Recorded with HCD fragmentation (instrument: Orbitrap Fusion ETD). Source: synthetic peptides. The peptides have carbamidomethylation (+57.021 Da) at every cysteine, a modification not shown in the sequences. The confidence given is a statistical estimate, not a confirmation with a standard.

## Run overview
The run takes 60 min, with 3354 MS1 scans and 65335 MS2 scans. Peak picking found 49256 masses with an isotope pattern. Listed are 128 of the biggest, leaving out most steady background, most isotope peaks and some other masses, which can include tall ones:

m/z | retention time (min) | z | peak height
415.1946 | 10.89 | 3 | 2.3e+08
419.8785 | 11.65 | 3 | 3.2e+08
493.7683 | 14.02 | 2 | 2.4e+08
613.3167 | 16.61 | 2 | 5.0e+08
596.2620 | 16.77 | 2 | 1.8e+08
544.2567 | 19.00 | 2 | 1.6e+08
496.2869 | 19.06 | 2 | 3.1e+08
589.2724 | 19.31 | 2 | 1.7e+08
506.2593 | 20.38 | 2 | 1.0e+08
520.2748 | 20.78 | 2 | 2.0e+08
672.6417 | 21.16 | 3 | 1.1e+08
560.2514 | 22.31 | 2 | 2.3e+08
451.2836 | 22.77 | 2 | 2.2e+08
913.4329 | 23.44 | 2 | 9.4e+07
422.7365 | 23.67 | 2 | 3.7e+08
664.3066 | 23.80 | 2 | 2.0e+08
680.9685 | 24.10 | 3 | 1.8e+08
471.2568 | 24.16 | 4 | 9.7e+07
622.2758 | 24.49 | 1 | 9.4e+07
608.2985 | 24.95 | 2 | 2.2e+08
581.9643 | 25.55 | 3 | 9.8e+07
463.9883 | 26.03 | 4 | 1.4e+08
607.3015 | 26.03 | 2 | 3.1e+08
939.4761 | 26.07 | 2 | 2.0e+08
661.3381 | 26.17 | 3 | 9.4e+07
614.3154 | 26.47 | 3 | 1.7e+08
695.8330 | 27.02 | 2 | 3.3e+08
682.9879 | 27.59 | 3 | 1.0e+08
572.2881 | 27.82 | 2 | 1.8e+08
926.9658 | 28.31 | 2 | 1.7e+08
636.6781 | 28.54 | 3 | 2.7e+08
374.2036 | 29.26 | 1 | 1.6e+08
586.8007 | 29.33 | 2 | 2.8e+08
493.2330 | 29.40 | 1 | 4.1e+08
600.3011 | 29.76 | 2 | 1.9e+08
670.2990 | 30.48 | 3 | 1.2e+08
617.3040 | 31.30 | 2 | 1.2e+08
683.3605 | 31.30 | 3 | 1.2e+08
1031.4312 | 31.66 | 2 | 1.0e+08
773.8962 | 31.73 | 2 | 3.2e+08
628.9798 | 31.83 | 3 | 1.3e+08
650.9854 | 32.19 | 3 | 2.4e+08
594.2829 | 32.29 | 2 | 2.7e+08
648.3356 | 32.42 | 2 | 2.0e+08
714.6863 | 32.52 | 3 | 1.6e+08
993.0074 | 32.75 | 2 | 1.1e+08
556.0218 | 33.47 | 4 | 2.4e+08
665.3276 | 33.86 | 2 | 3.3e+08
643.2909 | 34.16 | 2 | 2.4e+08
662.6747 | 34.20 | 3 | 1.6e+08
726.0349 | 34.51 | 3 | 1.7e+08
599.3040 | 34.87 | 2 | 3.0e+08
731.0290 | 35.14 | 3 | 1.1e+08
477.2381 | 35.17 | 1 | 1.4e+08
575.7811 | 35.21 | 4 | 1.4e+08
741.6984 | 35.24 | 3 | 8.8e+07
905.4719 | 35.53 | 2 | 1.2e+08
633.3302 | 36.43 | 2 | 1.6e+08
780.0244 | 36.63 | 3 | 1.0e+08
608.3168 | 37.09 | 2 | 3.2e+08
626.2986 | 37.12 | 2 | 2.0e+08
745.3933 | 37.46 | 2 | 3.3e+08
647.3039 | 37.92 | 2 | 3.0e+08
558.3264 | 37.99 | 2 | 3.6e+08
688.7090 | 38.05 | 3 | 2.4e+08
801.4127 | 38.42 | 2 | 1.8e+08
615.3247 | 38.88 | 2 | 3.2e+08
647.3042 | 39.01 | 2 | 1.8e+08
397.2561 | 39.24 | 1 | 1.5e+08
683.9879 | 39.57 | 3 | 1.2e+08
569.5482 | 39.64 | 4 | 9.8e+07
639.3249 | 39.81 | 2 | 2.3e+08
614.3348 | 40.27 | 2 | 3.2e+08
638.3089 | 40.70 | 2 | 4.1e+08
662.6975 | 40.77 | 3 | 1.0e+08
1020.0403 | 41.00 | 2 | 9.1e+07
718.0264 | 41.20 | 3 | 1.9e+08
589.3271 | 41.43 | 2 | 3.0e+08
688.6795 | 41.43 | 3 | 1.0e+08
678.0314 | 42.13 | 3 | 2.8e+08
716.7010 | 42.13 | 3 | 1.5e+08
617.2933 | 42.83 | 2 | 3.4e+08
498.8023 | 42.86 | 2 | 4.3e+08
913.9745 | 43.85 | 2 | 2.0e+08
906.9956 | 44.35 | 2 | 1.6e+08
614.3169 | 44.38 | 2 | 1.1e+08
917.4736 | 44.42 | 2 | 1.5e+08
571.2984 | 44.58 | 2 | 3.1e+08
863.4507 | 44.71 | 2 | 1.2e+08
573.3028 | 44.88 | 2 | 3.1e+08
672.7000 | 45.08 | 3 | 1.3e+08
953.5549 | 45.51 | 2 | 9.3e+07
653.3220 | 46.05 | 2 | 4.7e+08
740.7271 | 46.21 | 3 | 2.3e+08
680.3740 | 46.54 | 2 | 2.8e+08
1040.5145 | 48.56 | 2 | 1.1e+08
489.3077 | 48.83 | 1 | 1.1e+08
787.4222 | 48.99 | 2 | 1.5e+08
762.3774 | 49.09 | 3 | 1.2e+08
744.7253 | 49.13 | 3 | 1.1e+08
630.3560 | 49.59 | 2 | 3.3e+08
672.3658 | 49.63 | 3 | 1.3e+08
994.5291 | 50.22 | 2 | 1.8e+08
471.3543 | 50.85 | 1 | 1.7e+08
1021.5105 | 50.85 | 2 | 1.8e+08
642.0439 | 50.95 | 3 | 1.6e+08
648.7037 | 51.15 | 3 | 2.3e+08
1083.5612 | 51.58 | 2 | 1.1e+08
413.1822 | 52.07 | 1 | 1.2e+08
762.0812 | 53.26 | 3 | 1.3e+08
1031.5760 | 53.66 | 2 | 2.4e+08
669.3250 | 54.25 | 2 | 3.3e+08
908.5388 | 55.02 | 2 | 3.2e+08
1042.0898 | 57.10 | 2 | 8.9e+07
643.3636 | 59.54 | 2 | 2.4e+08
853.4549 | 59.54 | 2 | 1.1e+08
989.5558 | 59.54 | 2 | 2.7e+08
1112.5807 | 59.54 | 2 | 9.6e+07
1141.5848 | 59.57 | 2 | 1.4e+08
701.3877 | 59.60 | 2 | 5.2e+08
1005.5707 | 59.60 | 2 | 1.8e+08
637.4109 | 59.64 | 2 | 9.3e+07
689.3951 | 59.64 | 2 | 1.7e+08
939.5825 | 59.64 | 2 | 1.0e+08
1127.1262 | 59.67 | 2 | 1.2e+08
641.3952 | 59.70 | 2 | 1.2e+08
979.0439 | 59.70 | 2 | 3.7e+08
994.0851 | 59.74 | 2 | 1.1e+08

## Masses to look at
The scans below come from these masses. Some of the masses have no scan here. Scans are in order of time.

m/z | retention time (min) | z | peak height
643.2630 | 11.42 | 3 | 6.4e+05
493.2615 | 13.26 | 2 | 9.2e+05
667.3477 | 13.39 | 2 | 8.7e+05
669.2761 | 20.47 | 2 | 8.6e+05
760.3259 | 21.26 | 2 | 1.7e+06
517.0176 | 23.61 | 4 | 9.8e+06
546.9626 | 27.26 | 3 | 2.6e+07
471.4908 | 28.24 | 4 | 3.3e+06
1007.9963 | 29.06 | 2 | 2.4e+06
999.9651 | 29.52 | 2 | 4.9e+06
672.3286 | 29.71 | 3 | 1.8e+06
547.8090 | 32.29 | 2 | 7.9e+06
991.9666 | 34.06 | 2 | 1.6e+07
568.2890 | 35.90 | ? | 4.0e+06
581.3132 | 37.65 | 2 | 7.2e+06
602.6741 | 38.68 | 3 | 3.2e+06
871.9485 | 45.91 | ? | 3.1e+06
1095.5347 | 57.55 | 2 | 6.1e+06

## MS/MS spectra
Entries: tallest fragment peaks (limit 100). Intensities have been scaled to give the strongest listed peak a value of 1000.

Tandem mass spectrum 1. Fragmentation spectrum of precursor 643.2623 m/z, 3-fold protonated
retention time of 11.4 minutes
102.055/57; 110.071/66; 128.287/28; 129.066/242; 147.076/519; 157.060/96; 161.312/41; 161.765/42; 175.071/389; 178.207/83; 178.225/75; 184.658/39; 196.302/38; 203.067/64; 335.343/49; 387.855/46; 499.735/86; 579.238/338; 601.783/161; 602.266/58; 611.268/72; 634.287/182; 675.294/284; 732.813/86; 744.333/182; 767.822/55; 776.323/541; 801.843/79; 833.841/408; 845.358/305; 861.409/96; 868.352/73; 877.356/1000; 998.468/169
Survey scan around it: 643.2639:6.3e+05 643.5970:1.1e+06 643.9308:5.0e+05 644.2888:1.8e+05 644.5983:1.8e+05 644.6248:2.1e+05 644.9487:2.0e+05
Annotation:
861.409  y7+
998.468  y8+ +H
499.735  y8++
601.783  y10++ +GF
675.294  y11++ +M(ox)
732.813  y12++ +D
776.323  y13++ +S
833.841  y14++ +D
877.356  y15++ +S
175.071  b2+ +SS
744.333  y13-CH4SO++
767.822  y13-NH3++
801.843  y14-CH4SO++
845.358  y15-CH4SO++
868.352  y15-H2O++
157.060  b2-H2O+
147.076  a2+
203.067  internal-SD
102.055  imm E
110.071  imm H
Peptide: SSSDSDM(ox)GFHESQQNQK - near certain

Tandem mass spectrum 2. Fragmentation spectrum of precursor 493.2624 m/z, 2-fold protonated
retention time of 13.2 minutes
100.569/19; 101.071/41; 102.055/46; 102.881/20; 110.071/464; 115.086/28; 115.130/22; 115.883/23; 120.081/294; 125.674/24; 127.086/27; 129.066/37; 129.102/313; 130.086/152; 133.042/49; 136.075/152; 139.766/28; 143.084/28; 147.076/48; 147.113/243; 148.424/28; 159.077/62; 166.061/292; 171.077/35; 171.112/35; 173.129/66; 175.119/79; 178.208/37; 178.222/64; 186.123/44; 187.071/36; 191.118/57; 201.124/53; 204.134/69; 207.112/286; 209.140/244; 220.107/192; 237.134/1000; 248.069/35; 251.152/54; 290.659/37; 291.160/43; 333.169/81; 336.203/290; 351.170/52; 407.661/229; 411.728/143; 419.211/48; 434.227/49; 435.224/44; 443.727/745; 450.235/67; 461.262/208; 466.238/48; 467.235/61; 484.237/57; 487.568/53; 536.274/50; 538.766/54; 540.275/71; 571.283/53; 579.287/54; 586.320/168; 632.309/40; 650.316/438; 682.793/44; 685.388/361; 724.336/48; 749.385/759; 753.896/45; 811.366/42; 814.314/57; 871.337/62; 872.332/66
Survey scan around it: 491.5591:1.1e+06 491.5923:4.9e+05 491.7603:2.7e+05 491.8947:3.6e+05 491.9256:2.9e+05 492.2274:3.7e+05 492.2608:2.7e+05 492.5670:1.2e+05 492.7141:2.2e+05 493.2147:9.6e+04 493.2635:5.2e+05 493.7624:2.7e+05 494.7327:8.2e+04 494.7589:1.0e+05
Annotation:
147.113  y1+ +K
204.134  y2+ +G
351.170  y3+ +M(ox)
450.235  y4+ +V
579.287  y5+ +E
650.316  y6+ +A
749.385  y7+ +V
443.727  y8++ +H
237.134  b2+ +VH
336.203  b3+ +V
129.102  y1-H2O+
130.086  y1-NH3+
186.123  y2-H2O+
586.320  y6-CH4SO+
632.309  y6-H2O+
685.388  y7-CH4SO+
411.728  y8-CH4SO++
209.140  a2+
461.262  precursor-CH4SO++
171.112  internal-VA
102.055  imm E
110.071  imm H
Peptide: VHVAEVM(ox)GK - near certain

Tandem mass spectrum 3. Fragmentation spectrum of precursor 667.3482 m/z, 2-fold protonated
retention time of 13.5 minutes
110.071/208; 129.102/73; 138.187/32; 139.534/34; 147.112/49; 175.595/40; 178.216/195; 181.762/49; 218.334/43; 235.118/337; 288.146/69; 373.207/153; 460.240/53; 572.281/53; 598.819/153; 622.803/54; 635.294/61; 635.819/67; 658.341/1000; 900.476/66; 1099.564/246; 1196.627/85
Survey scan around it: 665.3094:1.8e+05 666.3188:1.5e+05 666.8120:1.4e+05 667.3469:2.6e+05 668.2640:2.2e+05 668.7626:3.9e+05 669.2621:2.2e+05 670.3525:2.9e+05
Annotation:
147.112  y1+ +K
373.207  y3+ +PE
460.240  y4+ +S
900.476  y8+
1099.564  y10+ +AQ
1196.627  y11+ +P
598.819  y11++
235.118  b2+ +HP
129.102  y1-H2O+
288.146  b3-H2O+
658.341  precursor-H2O++
110.071  imm H
Peptide: HPAQAQLQSPEK - near certain

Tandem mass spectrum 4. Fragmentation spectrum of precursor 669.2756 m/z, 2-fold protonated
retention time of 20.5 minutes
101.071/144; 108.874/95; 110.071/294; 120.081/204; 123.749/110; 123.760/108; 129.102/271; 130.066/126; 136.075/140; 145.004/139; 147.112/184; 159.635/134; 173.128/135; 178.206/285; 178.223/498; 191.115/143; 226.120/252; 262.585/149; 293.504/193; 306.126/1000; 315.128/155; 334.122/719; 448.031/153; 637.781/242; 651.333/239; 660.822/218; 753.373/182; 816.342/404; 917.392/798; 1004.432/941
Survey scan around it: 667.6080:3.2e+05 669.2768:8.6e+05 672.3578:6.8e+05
Annotation:
816.342  y8+
917.392  y9+ +T
1004.432  y10+ +S
334.122  b2+ +M(ox)W
306.126  a2+
Peptide: M(ox)WSTGPEARDGD - very likely

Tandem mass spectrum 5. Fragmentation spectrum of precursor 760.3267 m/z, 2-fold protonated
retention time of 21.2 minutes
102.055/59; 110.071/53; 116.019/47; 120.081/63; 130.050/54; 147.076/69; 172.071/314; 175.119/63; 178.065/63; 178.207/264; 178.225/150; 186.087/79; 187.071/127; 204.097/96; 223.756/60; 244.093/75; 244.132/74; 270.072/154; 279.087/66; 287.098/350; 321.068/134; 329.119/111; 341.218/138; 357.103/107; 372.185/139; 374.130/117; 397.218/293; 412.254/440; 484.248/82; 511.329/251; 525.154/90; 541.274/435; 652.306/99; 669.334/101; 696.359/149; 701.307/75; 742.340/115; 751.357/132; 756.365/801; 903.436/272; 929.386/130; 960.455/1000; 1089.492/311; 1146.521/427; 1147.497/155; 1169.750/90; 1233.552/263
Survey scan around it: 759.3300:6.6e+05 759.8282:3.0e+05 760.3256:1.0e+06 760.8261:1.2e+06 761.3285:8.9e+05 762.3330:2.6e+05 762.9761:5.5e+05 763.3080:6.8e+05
Annotation:
147.076  y1+ +Q
397.218  y3+ +HL
484.248  y4+ +S
541.274  y5+ +G
669.334  y6+ +Q
756.365  y7+ +S
903.436  y8+ +F
960.455  y9+ +G
1089.492  y10+ +E
1146.521  y11+ +G
1233.552  y12+ +S
172.071  b2+ +NG
287.098  b3+ +D
374.130  b4+ +S
130.050  y1-NH3+
652.306  y6-NH3+
270.072  b3-NH3+
357.103  b4-NH3+
186.087  internal-QG
187.071  internal-GE
244.093  internal-GEG
102.055  imm E
110.071  imm H
120.081  imm F
Peptide: NGDSGEGFSQGSHLQ - near certain

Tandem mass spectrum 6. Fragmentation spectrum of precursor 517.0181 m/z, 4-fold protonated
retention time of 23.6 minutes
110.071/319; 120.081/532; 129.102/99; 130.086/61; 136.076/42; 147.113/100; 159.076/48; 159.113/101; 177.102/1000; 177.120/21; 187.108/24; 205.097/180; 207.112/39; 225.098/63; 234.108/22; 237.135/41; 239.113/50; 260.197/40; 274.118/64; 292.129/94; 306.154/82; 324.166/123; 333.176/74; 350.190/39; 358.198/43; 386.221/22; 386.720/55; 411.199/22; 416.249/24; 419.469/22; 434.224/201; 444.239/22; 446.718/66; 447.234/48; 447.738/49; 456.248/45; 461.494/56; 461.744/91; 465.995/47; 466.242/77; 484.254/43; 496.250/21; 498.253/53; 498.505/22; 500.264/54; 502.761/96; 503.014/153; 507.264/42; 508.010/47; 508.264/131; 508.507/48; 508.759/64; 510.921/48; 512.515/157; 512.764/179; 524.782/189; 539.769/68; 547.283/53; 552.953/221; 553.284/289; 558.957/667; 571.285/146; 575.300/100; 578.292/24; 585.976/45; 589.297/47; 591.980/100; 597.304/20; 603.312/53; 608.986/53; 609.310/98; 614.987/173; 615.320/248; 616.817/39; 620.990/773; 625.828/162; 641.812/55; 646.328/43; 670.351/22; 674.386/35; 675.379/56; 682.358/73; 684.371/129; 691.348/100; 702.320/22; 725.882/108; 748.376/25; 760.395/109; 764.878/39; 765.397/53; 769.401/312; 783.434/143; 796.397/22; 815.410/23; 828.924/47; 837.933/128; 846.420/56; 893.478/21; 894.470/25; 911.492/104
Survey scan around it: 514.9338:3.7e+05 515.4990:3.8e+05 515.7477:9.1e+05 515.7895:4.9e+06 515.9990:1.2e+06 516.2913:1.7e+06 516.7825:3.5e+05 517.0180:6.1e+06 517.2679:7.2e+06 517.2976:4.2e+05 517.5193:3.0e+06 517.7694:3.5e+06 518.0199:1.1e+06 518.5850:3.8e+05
Annotation:
147.113  y1+ +K
333.176  y3+ +GE
434.224  y4+ +T
571.285  y5+ +H
684.371  y6+ +I
783.434  y7+ +V
911.492  y8+ +Q
456.248  y8++
524.782  y9++ +H
350.190  y9+++
575.300  y10++ +T
625.828  y11++ +T
725.882  y13++ +SL
484.254  y13+++
769.401  y14++ +S
837.933  y15++ +H
558.957  y15+++
591.980  y16+++ +V
444.239  y16++++
620.990  y17+++ +S
465.995  y17++++
502.761  y18++++ +F
205.097  b2+ +GF
292.129  b3+ +S
702.320  b7+
815.410  b8+ +L
641.812  b12++
691.348  b13++ +V
578.292  b16+++ +IHT
597.304  b17+++ +G
129.102  y1-H2O+
130.086  y1-NH3+
893.478  y8-H2O+
894.470  y8-NH3+
447.738  y8-NH3++
616.817  y11-H2O++
760.395  y14-H2O++
828.924  y15-H2O++
274.118  b3-H2O+
177.102  a2+
512.515  precursor-H2O++++
512.764  precursor-NH3++++
159.076  internal-TG
159.113  internal-SV-CO
187.108  internal-SV
225.098  internal-HS
237.135  internal-VH
239.113  internal-TH
306.154  internal-SVH-H2O
324.166  internal-SVH
411.199  internal-SVHS
466.242  internal-THQV
110.071  imm H
120.081  imm F
503.014  y18++++ M+1
Peptide: GFSVHSSLTTHQVIHTGEK - near certain

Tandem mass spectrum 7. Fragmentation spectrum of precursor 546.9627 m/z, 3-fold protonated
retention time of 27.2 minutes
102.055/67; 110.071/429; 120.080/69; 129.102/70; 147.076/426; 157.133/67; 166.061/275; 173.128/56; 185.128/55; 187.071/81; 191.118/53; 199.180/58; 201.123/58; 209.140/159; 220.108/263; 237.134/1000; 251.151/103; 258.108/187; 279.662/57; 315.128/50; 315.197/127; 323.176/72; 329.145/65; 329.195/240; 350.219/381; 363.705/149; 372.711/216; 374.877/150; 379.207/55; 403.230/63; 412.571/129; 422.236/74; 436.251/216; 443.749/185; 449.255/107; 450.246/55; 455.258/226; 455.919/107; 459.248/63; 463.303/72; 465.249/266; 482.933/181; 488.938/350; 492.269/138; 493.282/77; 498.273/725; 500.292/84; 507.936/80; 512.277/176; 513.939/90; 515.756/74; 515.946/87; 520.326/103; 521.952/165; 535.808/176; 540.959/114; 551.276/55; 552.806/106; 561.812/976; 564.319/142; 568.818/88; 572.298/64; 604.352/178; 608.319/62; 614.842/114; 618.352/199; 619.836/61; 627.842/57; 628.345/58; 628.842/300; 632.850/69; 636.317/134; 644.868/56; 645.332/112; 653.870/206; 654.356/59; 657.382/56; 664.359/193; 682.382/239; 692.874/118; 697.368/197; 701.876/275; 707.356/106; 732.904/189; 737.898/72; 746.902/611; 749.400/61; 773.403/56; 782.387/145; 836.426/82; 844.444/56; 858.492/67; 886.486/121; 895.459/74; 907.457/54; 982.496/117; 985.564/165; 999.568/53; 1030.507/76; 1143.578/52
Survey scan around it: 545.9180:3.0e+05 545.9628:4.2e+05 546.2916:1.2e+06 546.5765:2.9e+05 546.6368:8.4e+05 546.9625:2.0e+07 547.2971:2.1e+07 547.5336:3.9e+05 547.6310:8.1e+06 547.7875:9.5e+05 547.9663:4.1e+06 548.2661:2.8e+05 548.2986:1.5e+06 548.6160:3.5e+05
Annotation:
147.076  y2+ +AG
895.459  y10+
982.496  y11+ +S
645.332  y14++ +IGH
701.876  y15++ +L
513.939  y16+++ +H
237.134  b2+ +VH
350.219  b3+ +L
463.303  b4+ +I
520.326  b5+ +G
657.382  b6+ +H
329.195  b6++
372.711  b7++ +S
985.564  b10+ +LGA
493.282  b10++
561.812  b11++ +H
618.352  b12++ +L
653.870  b13++ +A
682.382  b14++ +G
746.902  b15++ +E
258.108  y3-H2O+
315.128  y4-H2O+
551.276  y12-H2O++
692.874  y15-H2O++
363.705  b7-H2O++
552.806  b11-H2O++
644.868  b13-H2O++
737.898  b15-H2O++
209.140  a2+
540.959  precursor-H2O+++
157.133  internal-LA-CO
173.128  internal-SL-CO
185.128  internal-LA
187.071  internal-GE
201.123  internal-SL
251.151  internal-HL
329.145  internal-AGEA
379.207  internal-LGAH
102.055  imm E
110.071  imm H
Peptide: VHLIGHSLGAHLAGEAG - near certain

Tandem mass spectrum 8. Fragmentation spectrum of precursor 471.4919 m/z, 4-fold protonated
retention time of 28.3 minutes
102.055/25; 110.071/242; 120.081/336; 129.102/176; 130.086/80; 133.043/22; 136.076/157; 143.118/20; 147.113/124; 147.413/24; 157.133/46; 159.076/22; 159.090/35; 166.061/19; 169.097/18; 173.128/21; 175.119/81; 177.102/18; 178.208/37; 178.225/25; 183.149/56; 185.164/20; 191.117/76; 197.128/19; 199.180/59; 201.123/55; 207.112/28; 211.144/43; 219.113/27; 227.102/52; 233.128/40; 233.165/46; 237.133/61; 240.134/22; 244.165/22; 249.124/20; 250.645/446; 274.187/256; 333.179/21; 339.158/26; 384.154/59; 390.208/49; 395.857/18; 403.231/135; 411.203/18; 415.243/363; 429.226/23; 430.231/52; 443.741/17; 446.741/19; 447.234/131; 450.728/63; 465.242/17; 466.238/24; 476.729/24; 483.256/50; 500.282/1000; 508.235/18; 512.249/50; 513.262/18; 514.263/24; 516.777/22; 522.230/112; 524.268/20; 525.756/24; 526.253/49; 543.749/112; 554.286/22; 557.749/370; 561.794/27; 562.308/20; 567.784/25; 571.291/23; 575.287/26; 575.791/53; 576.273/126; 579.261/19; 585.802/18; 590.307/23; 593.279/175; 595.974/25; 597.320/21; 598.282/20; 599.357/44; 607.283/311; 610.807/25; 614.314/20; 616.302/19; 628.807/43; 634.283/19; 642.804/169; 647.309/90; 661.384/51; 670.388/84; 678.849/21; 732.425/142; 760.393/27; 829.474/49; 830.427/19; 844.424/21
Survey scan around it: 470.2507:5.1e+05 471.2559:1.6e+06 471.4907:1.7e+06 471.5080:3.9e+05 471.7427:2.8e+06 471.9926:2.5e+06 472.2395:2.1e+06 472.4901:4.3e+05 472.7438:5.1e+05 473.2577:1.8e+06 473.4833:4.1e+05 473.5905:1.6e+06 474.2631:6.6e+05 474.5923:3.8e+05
Annotation:
175.119  y1+ +R
274.187  y2+ +V
403.231  y3+ +E
500.282  y4+ +P
250.645  y4++
599.357  y5+ +V
670.388  y6+ +A
590.307  y15+++
429.226  b3+ +NKW
522.230  b8++
557.749  b9++ +A
607.283  b10++ +V
642.804  b11++ +A
483.256  y4-NH3+
598.282  b10-H2O++
634.283  b11-NH3++
197.128  internal-VP
227.102  internal-PE
237.133  internal-HV
102.055  imm E
110.071  imm H
133.043  imm C(cam)
159.090  imm W
Peptide: NKWAHVM(ox)CAVAVPEVR - near certain

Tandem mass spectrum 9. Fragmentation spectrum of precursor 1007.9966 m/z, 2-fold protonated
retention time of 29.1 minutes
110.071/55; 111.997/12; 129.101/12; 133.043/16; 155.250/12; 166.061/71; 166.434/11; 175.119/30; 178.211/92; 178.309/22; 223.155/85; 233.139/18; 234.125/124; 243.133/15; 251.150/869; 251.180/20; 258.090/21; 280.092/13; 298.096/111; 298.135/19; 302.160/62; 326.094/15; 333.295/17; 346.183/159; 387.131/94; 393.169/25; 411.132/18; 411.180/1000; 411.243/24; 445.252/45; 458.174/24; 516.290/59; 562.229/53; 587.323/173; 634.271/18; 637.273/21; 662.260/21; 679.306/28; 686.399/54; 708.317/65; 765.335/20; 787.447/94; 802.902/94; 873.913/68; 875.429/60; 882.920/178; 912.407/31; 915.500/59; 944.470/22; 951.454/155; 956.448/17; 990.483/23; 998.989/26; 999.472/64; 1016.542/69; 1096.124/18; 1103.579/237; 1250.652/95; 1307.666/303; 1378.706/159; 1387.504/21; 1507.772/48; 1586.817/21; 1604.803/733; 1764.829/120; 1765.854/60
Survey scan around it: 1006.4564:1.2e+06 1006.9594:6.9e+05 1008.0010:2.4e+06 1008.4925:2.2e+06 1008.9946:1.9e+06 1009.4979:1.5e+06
Annotation:
175.119  y1+ +R
346.183  y3+ +GN
445.252  y4+ +V
516.290  y5+ +A
587.323  y6+ +A
686.399  y7+ +V
787.447  y8+ +T
915.500  y9+ +Q
1016.542  y10+ +T
1103.579  y11+ +S
1250.652  y12+ +F
1307.666  y13+ +G
1378.706  y14+ +A
1507.772  y15+ +E
1604.803  y16+ +P
802.902  y16++
1764.829  y17+ +C
882.920  y17++
951.454  y18++ +H
251.150  b2+ +LH
411.180  b3+ +C
637.273  b5+ +PE
708.317  b6+ +A
765.335  b7+ +G
912.407  b8+ +F
873.913  y17-H2O++
233.139  b2-H2O+
393.169  b3-H2O+
223.155  a2+
998.989  precursor-H2O++
258.090  internal-CP
298.096  internal-HC
298.135  internal-PEA
387.131  internal-CPE
458.174  internal-CPEA
110.071  imm H
133.043  imm C(cam)
1765.854  y17+ M+1
Peptide: LHCPEAGFSTQTVAAVGNR - near certain

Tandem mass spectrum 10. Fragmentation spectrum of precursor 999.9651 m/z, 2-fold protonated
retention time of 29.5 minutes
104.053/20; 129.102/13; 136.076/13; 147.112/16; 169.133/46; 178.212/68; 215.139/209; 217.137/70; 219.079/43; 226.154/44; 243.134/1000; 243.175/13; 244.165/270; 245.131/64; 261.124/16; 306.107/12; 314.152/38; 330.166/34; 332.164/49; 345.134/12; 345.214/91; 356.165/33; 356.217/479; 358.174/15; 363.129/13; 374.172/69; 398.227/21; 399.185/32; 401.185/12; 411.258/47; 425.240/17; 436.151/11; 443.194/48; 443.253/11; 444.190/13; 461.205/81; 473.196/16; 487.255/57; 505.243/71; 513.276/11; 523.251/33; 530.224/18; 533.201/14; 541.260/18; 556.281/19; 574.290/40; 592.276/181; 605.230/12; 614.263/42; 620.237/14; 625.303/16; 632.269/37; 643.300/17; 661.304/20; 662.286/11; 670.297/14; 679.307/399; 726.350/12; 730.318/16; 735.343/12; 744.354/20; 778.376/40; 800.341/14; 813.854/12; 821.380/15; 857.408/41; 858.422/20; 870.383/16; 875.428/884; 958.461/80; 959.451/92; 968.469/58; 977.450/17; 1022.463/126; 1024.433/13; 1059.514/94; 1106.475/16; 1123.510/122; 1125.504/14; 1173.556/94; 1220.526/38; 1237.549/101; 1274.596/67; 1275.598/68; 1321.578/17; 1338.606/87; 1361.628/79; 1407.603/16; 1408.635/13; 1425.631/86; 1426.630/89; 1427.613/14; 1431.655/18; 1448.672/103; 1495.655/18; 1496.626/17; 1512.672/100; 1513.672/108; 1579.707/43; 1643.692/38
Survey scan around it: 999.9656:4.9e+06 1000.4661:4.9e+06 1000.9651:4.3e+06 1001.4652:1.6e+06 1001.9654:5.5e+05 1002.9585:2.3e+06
Annotation:
147.112  y1+ +K
244.165  y2+ +P
345.214  y3+ +T
505.243  y4+ +C
592.276  y5+ +S
679.307  y6+ +S
778.376  y7+ +V
875.428  y8+ +P
1022.463  y9+ +M(ox)
1123.510  y10+ +T
1237.549  y11+ +N
1338.606  y12+ +T
1425.631  y13+ +S
1512.672  y14+ +S
1643.692  y15+ +M
243.134  b2+ +IE
356.217  b3+ +I
487.255  b4+ +M
574.290  b5+ +S
977.450  b9+
129.102  y1-H2O+
226.154  y2-H2O+
662.286  y6-NH3+
857.408  y8-H2O+
958.461  y9-CH4SO+
1059.514  y10-CH4SO+
1173.556  y11-CH4SO+
1220.526  y11-NH3+
1274.596  y12-CH4SO+
1321.578  y12-NH3+
1361.628  y13-CH4SO+
1448.672  y14-CH4SO+
1579.707  y15-CH4SO+
870.383  y16-NH3++
556.281  b5-H2O+
744.354  b7-H2O+
959.451  b9-H2O+
1106.475  b10-H2O+
215.139  a2+
217.137  internal-IM-CO
219.079  internal-MS
245.131  internal-IM
306.107  internal-MSS
314.152  internal-IMS-H2O
332.164  internal-IMS
356.165  internal-EIM-H2O
363.129  internal-NTM(ox)
374.172  internal-EIM
436.151  internal-SSCT
461.205  internal-EIMS
632.269  internal-PVSSCT
104.053  imm M
858.422  y8-H2O+ M+1
1275.598  y12-CH4SO+ M+1
1426.630  y13+ M+1
1427.613  y13+ M+2
1513.672  y14+ M+1
Peptide: IEIMSSTNTM(ox)PVSSCTPK - near certain

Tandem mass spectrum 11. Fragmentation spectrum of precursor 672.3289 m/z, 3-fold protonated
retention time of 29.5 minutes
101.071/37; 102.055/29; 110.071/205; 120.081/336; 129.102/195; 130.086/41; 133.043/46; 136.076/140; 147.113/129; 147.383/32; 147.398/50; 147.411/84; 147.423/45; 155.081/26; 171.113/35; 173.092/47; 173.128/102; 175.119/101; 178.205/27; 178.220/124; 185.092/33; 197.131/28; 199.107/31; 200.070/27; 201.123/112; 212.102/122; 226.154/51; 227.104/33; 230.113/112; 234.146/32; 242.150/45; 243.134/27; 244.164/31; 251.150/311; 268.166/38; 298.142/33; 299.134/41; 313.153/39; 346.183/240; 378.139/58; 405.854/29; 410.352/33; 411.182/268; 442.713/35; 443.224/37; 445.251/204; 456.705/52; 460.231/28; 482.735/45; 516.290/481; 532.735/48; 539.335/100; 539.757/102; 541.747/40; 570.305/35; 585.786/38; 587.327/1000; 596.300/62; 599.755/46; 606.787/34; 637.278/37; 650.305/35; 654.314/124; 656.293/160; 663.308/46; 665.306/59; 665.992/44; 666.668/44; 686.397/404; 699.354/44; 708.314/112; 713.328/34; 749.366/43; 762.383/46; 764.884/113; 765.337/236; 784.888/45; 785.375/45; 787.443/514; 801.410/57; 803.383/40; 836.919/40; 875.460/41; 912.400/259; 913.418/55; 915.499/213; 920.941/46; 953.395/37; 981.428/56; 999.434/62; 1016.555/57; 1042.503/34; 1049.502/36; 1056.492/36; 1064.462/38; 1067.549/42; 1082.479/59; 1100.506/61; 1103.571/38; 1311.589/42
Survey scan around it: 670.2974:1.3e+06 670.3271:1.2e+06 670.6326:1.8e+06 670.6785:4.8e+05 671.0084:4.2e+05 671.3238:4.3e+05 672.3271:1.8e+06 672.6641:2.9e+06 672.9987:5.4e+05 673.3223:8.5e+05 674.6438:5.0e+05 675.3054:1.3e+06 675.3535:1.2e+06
The same neutral mass as scan 9, in a different charge state and at about the same time. The peaks in common include scan 9's y4+, y5+, y6+, y7+, y8+, y9+, y10+ and y11+.
Annotation:
175.119  y1+ +R
346.183  y3+ +GN
445.251  y4+ +V
516.290  y5+ +A
587.327  y6+ +A
686.397  y7+ +V
787.443  y8+ +T
915.499  y9+ +Q
1016.555  y10+ +T
1103.571  y11+ +S
251.150  b2+ +LH
411.182  b3+ +C
637.278  b5+ +PE
708.314  b6+ +A
765.337  b7+ +G
912.400  b8+ +F
456.705  b8++
999.434  b9+ +S
665.306  b12++ +TQT
920.941  b18++
570.305  y6-NH3+
981.428  b9-H2O+
1082.479  b10-H2O+
541.747  b10-H2O++
1311.589  b12-H2O+
656.293  b12-H2O++
171.113  internal-VA
173.128  internal-TV-CO
199.107  internal-PE-CO
201.123  internal-TV
212.102  internal-TQ-H2O
227.104  internal-PE
230.113  internal-TQ
242.150  internal-VAA
298.142  internal-PEA
101.071  imm Q
102.055  imm E
110.071  imm H
120.081  imm F
133.043  imm C(cam)
913.418  b8+ M+1
Peptide: LHCPEAGFSTQTVAAVGNR - near certain

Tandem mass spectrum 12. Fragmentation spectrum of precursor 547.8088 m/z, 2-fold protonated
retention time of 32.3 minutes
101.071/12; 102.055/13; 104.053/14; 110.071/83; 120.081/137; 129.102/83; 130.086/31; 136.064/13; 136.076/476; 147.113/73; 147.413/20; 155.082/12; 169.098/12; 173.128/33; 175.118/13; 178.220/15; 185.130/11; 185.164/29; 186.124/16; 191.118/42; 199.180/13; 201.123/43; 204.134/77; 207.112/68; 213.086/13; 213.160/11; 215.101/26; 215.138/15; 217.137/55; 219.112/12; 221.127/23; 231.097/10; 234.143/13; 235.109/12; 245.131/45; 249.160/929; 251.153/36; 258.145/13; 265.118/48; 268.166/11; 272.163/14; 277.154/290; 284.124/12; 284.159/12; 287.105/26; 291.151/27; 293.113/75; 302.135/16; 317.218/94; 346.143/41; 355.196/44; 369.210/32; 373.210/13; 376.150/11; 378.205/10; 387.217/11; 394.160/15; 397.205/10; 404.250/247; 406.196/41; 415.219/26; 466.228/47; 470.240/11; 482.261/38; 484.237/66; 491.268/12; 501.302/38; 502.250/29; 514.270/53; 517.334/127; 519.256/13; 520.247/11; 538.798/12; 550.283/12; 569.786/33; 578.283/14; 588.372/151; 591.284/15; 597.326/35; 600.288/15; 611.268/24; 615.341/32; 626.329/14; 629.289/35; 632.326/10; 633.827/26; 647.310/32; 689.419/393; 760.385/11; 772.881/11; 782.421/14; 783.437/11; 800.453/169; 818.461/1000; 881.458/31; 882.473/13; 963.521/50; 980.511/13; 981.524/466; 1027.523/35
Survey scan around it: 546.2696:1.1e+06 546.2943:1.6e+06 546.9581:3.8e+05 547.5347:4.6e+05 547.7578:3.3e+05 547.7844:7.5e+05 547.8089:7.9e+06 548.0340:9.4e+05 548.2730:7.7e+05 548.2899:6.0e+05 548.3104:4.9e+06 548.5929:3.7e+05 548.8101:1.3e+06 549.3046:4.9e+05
Annotation:
147.113  y1+ +K
204.134  y2+ +G
317.218  y3+ +L
404.250  y4+ +S
517.334  y5+ +I
588.372  y6+ +A
689.419  y7+ +T
818.461  y8+ +E
981.524  y9+ +Y
491.268  y9++
277.154  b2+ +IY
406.196  b3+ +E
578.283  b5+ +TA
129.102  y1-H2O+
130.086  y1-NH3+
186.124  y2-H2O+
800.453  y8-H2O+
963.521  y9-H2O+
482.261  y9-H2O++
760.385  b7-H2O+
249.160  a2+
378.205  a3+
550.283  a5+
538.798  precursor-H2O++
173.128  internal-IS-CO
185.130  internal-AI
201.123  internal-IS
213.086  internal-ET-H2O
231.097  internal-ET
258.145  internal-SLG
265.118  internal-YE-CO
272.163  internal-AIS
284.124  internal-ETA-H2O
293.113  internal-YE
302.135  internal-ETA
373.210  internal-TAIS
376.150  internal-YET-H2O
394.160  internal-YET
415.219  internal-ETAI
102.055  imm E
136.076  imm Y
Peptide: IYETAISLGK - near certain

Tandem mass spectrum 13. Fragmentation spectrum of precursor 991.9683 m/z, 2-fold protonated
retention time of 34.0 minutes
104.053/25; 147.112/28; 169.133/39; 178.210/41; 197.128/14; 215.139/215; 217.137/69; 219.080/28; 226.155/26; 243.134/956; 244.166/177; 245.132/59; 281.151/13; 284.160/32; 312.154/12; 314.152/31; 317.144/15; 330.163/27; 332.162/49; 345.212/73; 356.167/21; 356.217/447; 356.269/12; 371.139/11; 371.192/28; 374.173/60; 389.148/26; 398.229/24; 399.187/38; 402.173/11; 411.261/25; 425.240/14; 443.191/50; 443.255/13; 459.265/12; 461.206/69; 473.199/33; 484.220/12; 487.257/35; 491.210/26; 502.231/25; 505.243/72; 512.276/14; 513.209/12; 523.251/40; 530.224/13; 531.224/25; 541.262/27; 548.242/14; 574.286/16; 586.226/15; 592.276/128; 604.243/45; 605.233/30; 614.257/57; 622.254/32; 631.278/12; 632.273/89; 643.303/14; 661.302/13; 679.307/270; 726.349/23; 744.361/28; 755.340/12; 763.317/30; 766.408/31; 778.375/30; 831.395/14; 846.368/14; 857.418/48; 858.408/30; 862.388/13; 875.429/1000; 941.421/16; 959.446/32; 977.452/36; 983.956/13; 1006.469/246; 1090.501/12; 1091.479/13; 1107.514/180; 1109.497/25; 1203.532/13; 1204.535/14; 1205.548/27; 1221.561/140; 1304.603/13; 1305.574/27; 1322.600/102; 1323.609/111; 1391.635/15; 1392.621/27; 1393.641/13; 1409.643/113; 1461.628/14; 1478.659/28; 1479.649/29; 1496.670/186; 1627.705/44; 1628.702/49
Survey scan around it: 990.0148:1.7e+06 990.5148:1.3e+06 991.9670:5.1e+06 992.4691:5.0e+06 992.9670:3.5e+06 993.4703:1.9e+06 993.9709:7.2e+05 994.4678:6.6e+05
Compared with scan 10, this peptide measures about 15.99 Da lighter. Shared peaks include scan 10's y1+, y2+, y3+, y4+, y5+, y6+, y7+ and y8+. Moved by the same mass: that scan's y9+ to 1006.469, y10+ to 1107.514, y11+ to 1221.561, y12+ to 1322.600, y13+ to 1409.643.
Annotation:
147.112  y1+ +K
244.166  y2+ +P
345.212  y3+ +T
505.243  y4+ +C
592.276  y5+ +S
679.307  y6+ +S
778.375  y7+ +V
875.429  y8+ +P
1006.469  y9+ +M
1107.514  y10+ +T
1221.561  y11+ +N
1322.600  y12+ +T
1409.643  y13+ +S
1496.670  y14+ +S
1627.705  y15+ +M
243.134  b2+ +IE
356.217  b3+ +I
487.257  b4+ +M
574.286  b5+ +S
977.452  b9+
1205.548  b11+ +MP
226.155  y2-H2O+
857.418  y8-H2O+
1204.535  y11-NH3+
1305.574  y12-NH3+
1392.621  y13-NH3+
1479.649  y14-NH3+
862.388  y16-NH3++
643.303  b6-H2O+
744.361  b7-H2O+
858.408  b8-H2O+
959.446  b9-H2O+
1090.501  b10-H2O+
1091.479  b10-NH3+
215.139  a2+
459.265  a4+
169.133  internal-PV-CO
197.128  internal-PV
217.137  internal-IM-CO
219.080  internal-MS
245.132  internal-IM
284.160  internal-PVS
314.152  internal-IMS-H2O
317.144  internal-TNT
332.162  internal-IMS
356.167  internal-EIM-H2O
371.192  internal-PVSS
374.173  internal-EIM
461.206  internal-EIMS
531.224  internal-PVSSC
632.273  internal-PVSSCT
104.053  imm M
1323.609  y12+ M+1
1393.641  y13-NH3+ M+1
1628.702  y15+ M+1
Peptide: IEIMSSTNTMPVSSCTPK - near certain

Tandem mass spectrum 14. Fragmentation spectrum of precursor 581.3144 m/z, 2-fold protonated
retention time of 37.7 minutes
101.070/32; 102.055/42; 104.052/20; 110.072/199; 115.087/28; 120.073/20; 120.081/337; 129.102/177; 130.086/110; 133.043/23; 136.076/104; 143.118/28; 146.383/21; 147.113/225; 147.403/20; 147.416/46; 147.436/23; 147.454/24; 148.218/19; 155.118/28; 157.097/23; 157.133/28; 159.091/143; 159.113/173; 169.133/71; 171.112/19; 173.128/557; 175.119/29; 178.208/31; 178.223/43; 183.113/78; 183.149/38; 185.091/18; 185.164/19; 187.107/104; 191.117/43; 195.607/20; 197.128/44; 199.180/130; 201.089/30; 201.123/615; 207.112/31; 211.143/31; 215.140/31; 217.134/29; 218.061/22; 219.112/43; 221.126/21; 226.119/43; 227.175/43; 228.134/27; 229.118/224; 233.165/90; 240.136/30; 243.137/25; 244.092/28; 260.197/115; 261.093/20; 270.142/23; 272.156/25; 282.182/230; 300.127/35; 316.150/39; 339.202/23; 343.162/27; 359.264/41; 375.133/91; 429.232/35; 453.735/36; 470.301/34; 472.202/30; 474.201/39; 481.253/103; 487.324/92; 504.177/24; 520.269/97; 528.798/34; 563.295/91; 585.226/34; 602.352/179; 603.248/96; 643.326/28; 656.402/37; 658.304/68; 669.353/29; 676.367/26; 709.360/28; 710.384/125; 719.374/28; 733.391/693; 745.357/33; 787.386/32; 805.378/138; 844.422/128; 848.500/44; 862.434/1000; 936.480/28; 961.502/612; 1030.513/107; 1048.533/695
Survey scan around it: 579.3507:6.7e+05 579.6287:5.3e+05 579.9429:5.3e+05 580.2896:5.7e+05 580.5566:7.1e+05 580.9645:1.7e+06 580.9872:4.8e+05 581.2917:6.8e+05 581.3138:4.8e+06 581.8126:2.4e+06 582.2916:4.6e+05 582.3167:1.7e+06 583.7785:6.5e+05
Annotation:
147.113  y1+ +K
260.197  y2+ +L
359.264  y3+ +V
487.324  y4+ +Q
602.352  y5+ +D
733.391  y6+ +M
862.434  y7+ +E
961.502  y8+ +V
481.253  y8++
1048.533  y9+ +S
201.123  b2+ +LS
429.232  b4+ +VE
129.102  y1-H2O+
130.086  y1-NH3+
470.301  y4-NH3+
844.422  y7-H2O+
183.113  b2-H2O+
282.182  b3-H2O+
173.128  a2+
159.113  internal-SV-CO
187.107  internal-SV
228.134  internal-QV
229.118  internal-VE
244.092  internal-DQ
261.093  internal-EM
316.150  internal-SVE
343.162  internal-DQV
375.133  internal-MDQ
474.201  internal-MDQV
504.177  internal-EMDQ
101.070  imm Q
102.055  imm E
104.052  imm M
Peptide: LSVEMDQVLK - near certain

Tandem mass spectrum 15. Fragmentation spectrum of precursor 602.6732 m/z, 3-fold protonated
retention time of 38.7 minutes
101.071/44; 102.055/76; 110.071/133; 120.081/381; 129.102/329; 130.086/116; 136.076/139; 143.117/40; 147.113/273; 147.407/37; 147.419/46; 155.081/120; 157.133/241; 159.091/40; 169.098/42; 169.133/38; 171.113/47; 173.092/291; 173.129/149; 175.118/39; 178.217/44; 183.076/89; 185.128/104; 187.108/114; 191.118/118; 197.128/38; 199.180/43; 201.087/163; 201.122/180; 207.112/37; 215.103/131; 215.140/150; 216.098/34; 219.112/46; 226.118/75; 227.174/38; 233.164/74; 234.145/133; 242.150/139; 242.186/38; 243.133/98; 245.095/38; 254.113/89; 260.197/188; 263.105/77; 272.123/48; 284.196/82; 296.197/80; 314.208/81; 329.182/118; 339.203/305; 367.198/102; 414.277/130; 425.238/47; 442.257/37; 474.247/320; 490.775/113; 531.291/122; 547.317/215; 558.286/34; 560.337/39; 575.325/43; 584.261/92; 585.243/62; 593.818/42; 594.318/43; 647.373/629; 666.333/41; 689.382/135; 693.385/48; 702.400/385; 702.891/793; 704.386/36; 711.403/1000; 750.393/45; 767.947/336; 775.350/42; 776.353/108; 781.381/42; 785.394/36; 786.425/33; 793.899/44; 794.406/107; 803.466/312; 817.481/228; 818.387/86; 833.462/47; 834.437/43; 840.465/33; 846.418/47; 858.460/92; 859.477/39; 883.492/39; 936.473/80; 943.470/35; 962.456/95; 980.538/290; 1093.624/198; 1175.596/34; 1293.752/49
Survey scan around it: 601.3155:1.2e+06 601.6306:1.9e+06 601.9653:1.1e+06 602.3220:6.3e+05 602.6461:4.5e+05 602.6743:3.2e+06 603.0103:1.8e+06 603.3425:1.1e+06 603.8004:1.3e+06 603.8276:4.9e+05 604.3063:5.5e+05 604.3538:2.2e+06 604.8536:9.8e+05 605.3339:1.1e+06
Annotation:
147.113  y1+ +K
260.197  y2+ +I
560.337  y5+ +NSV
689.382  y6+ +E
817.481  y7+ +K
980.538  y8+ +Y
490.775  y8++
1093.624  y9+ +L
547.317  y9++
1293.752  y11+ +SI
647.373  y11++
711.403  y12++ +Q
767.947  y13++ +I
803.466  y14++ +A
201.087  b2+ +EA
272.123  b3+ +A
129.102  y1-H2O+
130.086  y1-NH3+
242.186  y2-H2O+
215.140  y4-NH3++
702.400  y12-H2O++
702.891  y12-NH3++
183.076  b2-H2O+
254.113  b3-H2O+
367.198  b4-H2O+
102.055  a1+
173.092  a2+
157.133  internal-AI-CO
169.098  internal-SV-H2O
173.129  internal-SI-CO
185.128  internal-AI
187.108  internal-SV
199.180  internal-IL-CO
201.122  internal-SI
216.098  internal-QS
227.174  internal-IL
242.150  internal-IQ
296.197  internal-SIL-H2O
314.208  internal-SIL
329.182  internal-IQS
101.071  imm Q
136.076  imm Y
Peptide: EAAIQSILYKENSVIK - near certain

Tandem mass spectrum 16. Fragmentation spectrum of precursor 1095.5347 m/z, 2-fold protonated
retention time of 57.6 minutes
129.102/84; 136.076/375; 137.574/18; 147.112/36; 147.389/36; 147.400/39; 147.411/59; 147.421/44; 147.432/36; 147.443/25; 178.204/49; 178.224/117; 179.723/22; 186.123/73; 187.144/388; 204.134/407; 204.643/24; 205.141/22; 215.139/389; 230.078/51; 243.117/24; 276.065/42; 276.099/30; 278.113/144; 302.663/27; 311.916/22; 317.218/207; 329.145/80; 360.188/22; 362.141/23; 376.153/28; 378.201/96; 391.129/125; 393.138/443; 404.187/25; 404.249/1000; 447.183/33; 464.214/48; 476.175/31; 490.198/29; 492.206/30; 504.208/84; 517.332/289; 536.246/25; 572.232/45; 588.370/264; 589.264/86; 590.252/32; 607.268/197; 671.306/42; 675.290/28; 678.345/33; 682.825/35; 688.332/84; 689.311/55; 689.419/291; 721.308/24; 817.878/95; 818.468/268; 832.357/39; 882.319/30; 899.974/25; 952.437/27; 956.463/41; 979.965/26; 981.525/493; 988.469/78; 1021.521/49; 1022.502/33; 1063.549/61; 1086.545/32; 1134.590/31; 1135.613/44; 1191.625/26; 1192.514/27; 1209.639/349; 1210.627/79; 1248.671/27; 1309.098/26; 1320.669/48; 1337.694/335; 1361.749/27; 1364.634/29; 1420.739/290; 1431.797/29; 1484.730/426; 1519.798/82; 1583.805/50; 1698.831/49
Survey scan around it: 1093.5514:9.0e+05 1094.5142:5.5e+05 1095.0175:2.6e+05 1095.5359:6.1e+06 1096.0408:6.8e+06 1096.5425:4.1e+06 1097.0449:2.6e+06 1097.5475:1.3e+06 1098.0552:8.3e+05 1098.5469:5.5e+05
Relative to scan 12, the neutral mass is about 1095.45 Da heavier. The peaks in common include scan 12's y2+, y3+, y4+, y5+, y6+, y7+, y8+ and y9+.
Annotation:
147.112  y1+ +K
204.134  y2+ +G
317.218  y3+ +L
404.249  y4+ +S
517.332  y5+ +I
588.370  y6+ +A
689.419  y7+ +T
818.468  y8+ +E
981.525  y9+ +Y
1209.639  y11+ +DI
1337.694  y12+ +Q
1484.730  y13+ +M(ox)
1583.805  y14+ +V
1698.831  y15+ +D
988.469  y17++ +YN
215.139  b2+ +TL
378.201  b3+ +Y
607.268  b5+ +ND
129.102  y1-H2O+
186.123  y2-H2O+
1191.625  y11-H2O+
1320.669  y12-NH3+
1420.739  y13-CH4SO+
1519.798  y14-CH4SO+
956.463  y17-CH4SO++
979.965  y17-NH3++
360.188  b3-H2O+
589.264  b5-H2O+
688.332  b6-H2O+
689.311  b6-NH3+
1192.514  b10-NH3+
187.144  a2+
1063.549  precursor-CH4SO++
230.078  internal-ND
276.099  internal-M(ox)Q
278.113  internal-YN
329.145  internal-NDV
362.141  internal-DVM(ox)
391.129  internal-M(ox)QD
393.138  internal-YND
476.175  internal-NDVM(ox)
490.198  internal-DVM(ox)Q
492.206  internal-YNDV
504.208  internal-M(ox)QDI
136.076  imm Y
205.141  y2+ M+1
1210.627  y11+ M+1
Peptide: TLYNDVM(ox)QDIYETAISLGK - near certain

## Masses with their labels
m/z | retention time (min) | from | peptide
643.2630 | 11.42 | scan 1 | SSSDSDM(ox)GFHESQQNQK
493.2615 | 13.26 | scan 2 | VHVAEVM(ox)GK
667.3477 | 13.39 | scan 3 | HPAQAQLQSPEK
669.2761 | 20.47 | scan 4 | M(ox)WSTGPEARDGD
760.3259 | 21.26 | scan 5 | NGDSGEGFSQGSHLQ
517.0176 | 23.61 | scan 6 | GFSVHSSLTTHQVIHTGEK
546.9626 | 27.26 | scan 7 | VHLIGHSLGAHLAGEAG
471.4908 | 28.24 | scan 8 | NKWAHVM(ox)CAVAVPEVR
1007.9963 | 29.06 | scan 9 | LHCPEAGFSTQTVAAVGNR
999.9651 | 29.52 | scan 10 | IEIMSSTNTM(ox)PVSSCTPK
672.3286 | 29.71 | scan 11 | LHCPEAGFSTQTVAAVGNR
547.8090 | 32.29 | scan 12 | IYETAISLGK
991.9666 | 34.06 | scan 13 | IEIMSSTNTMPVSSCTPK
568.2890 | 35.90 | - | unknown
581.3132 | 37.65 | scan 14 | LSVEMDQVLK
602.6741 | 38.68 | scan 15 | EAAIQSILYKENSVIK
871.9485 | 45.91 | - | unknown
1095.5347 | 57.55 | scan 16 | TLYNDVM(ox)QDIYETAISLGK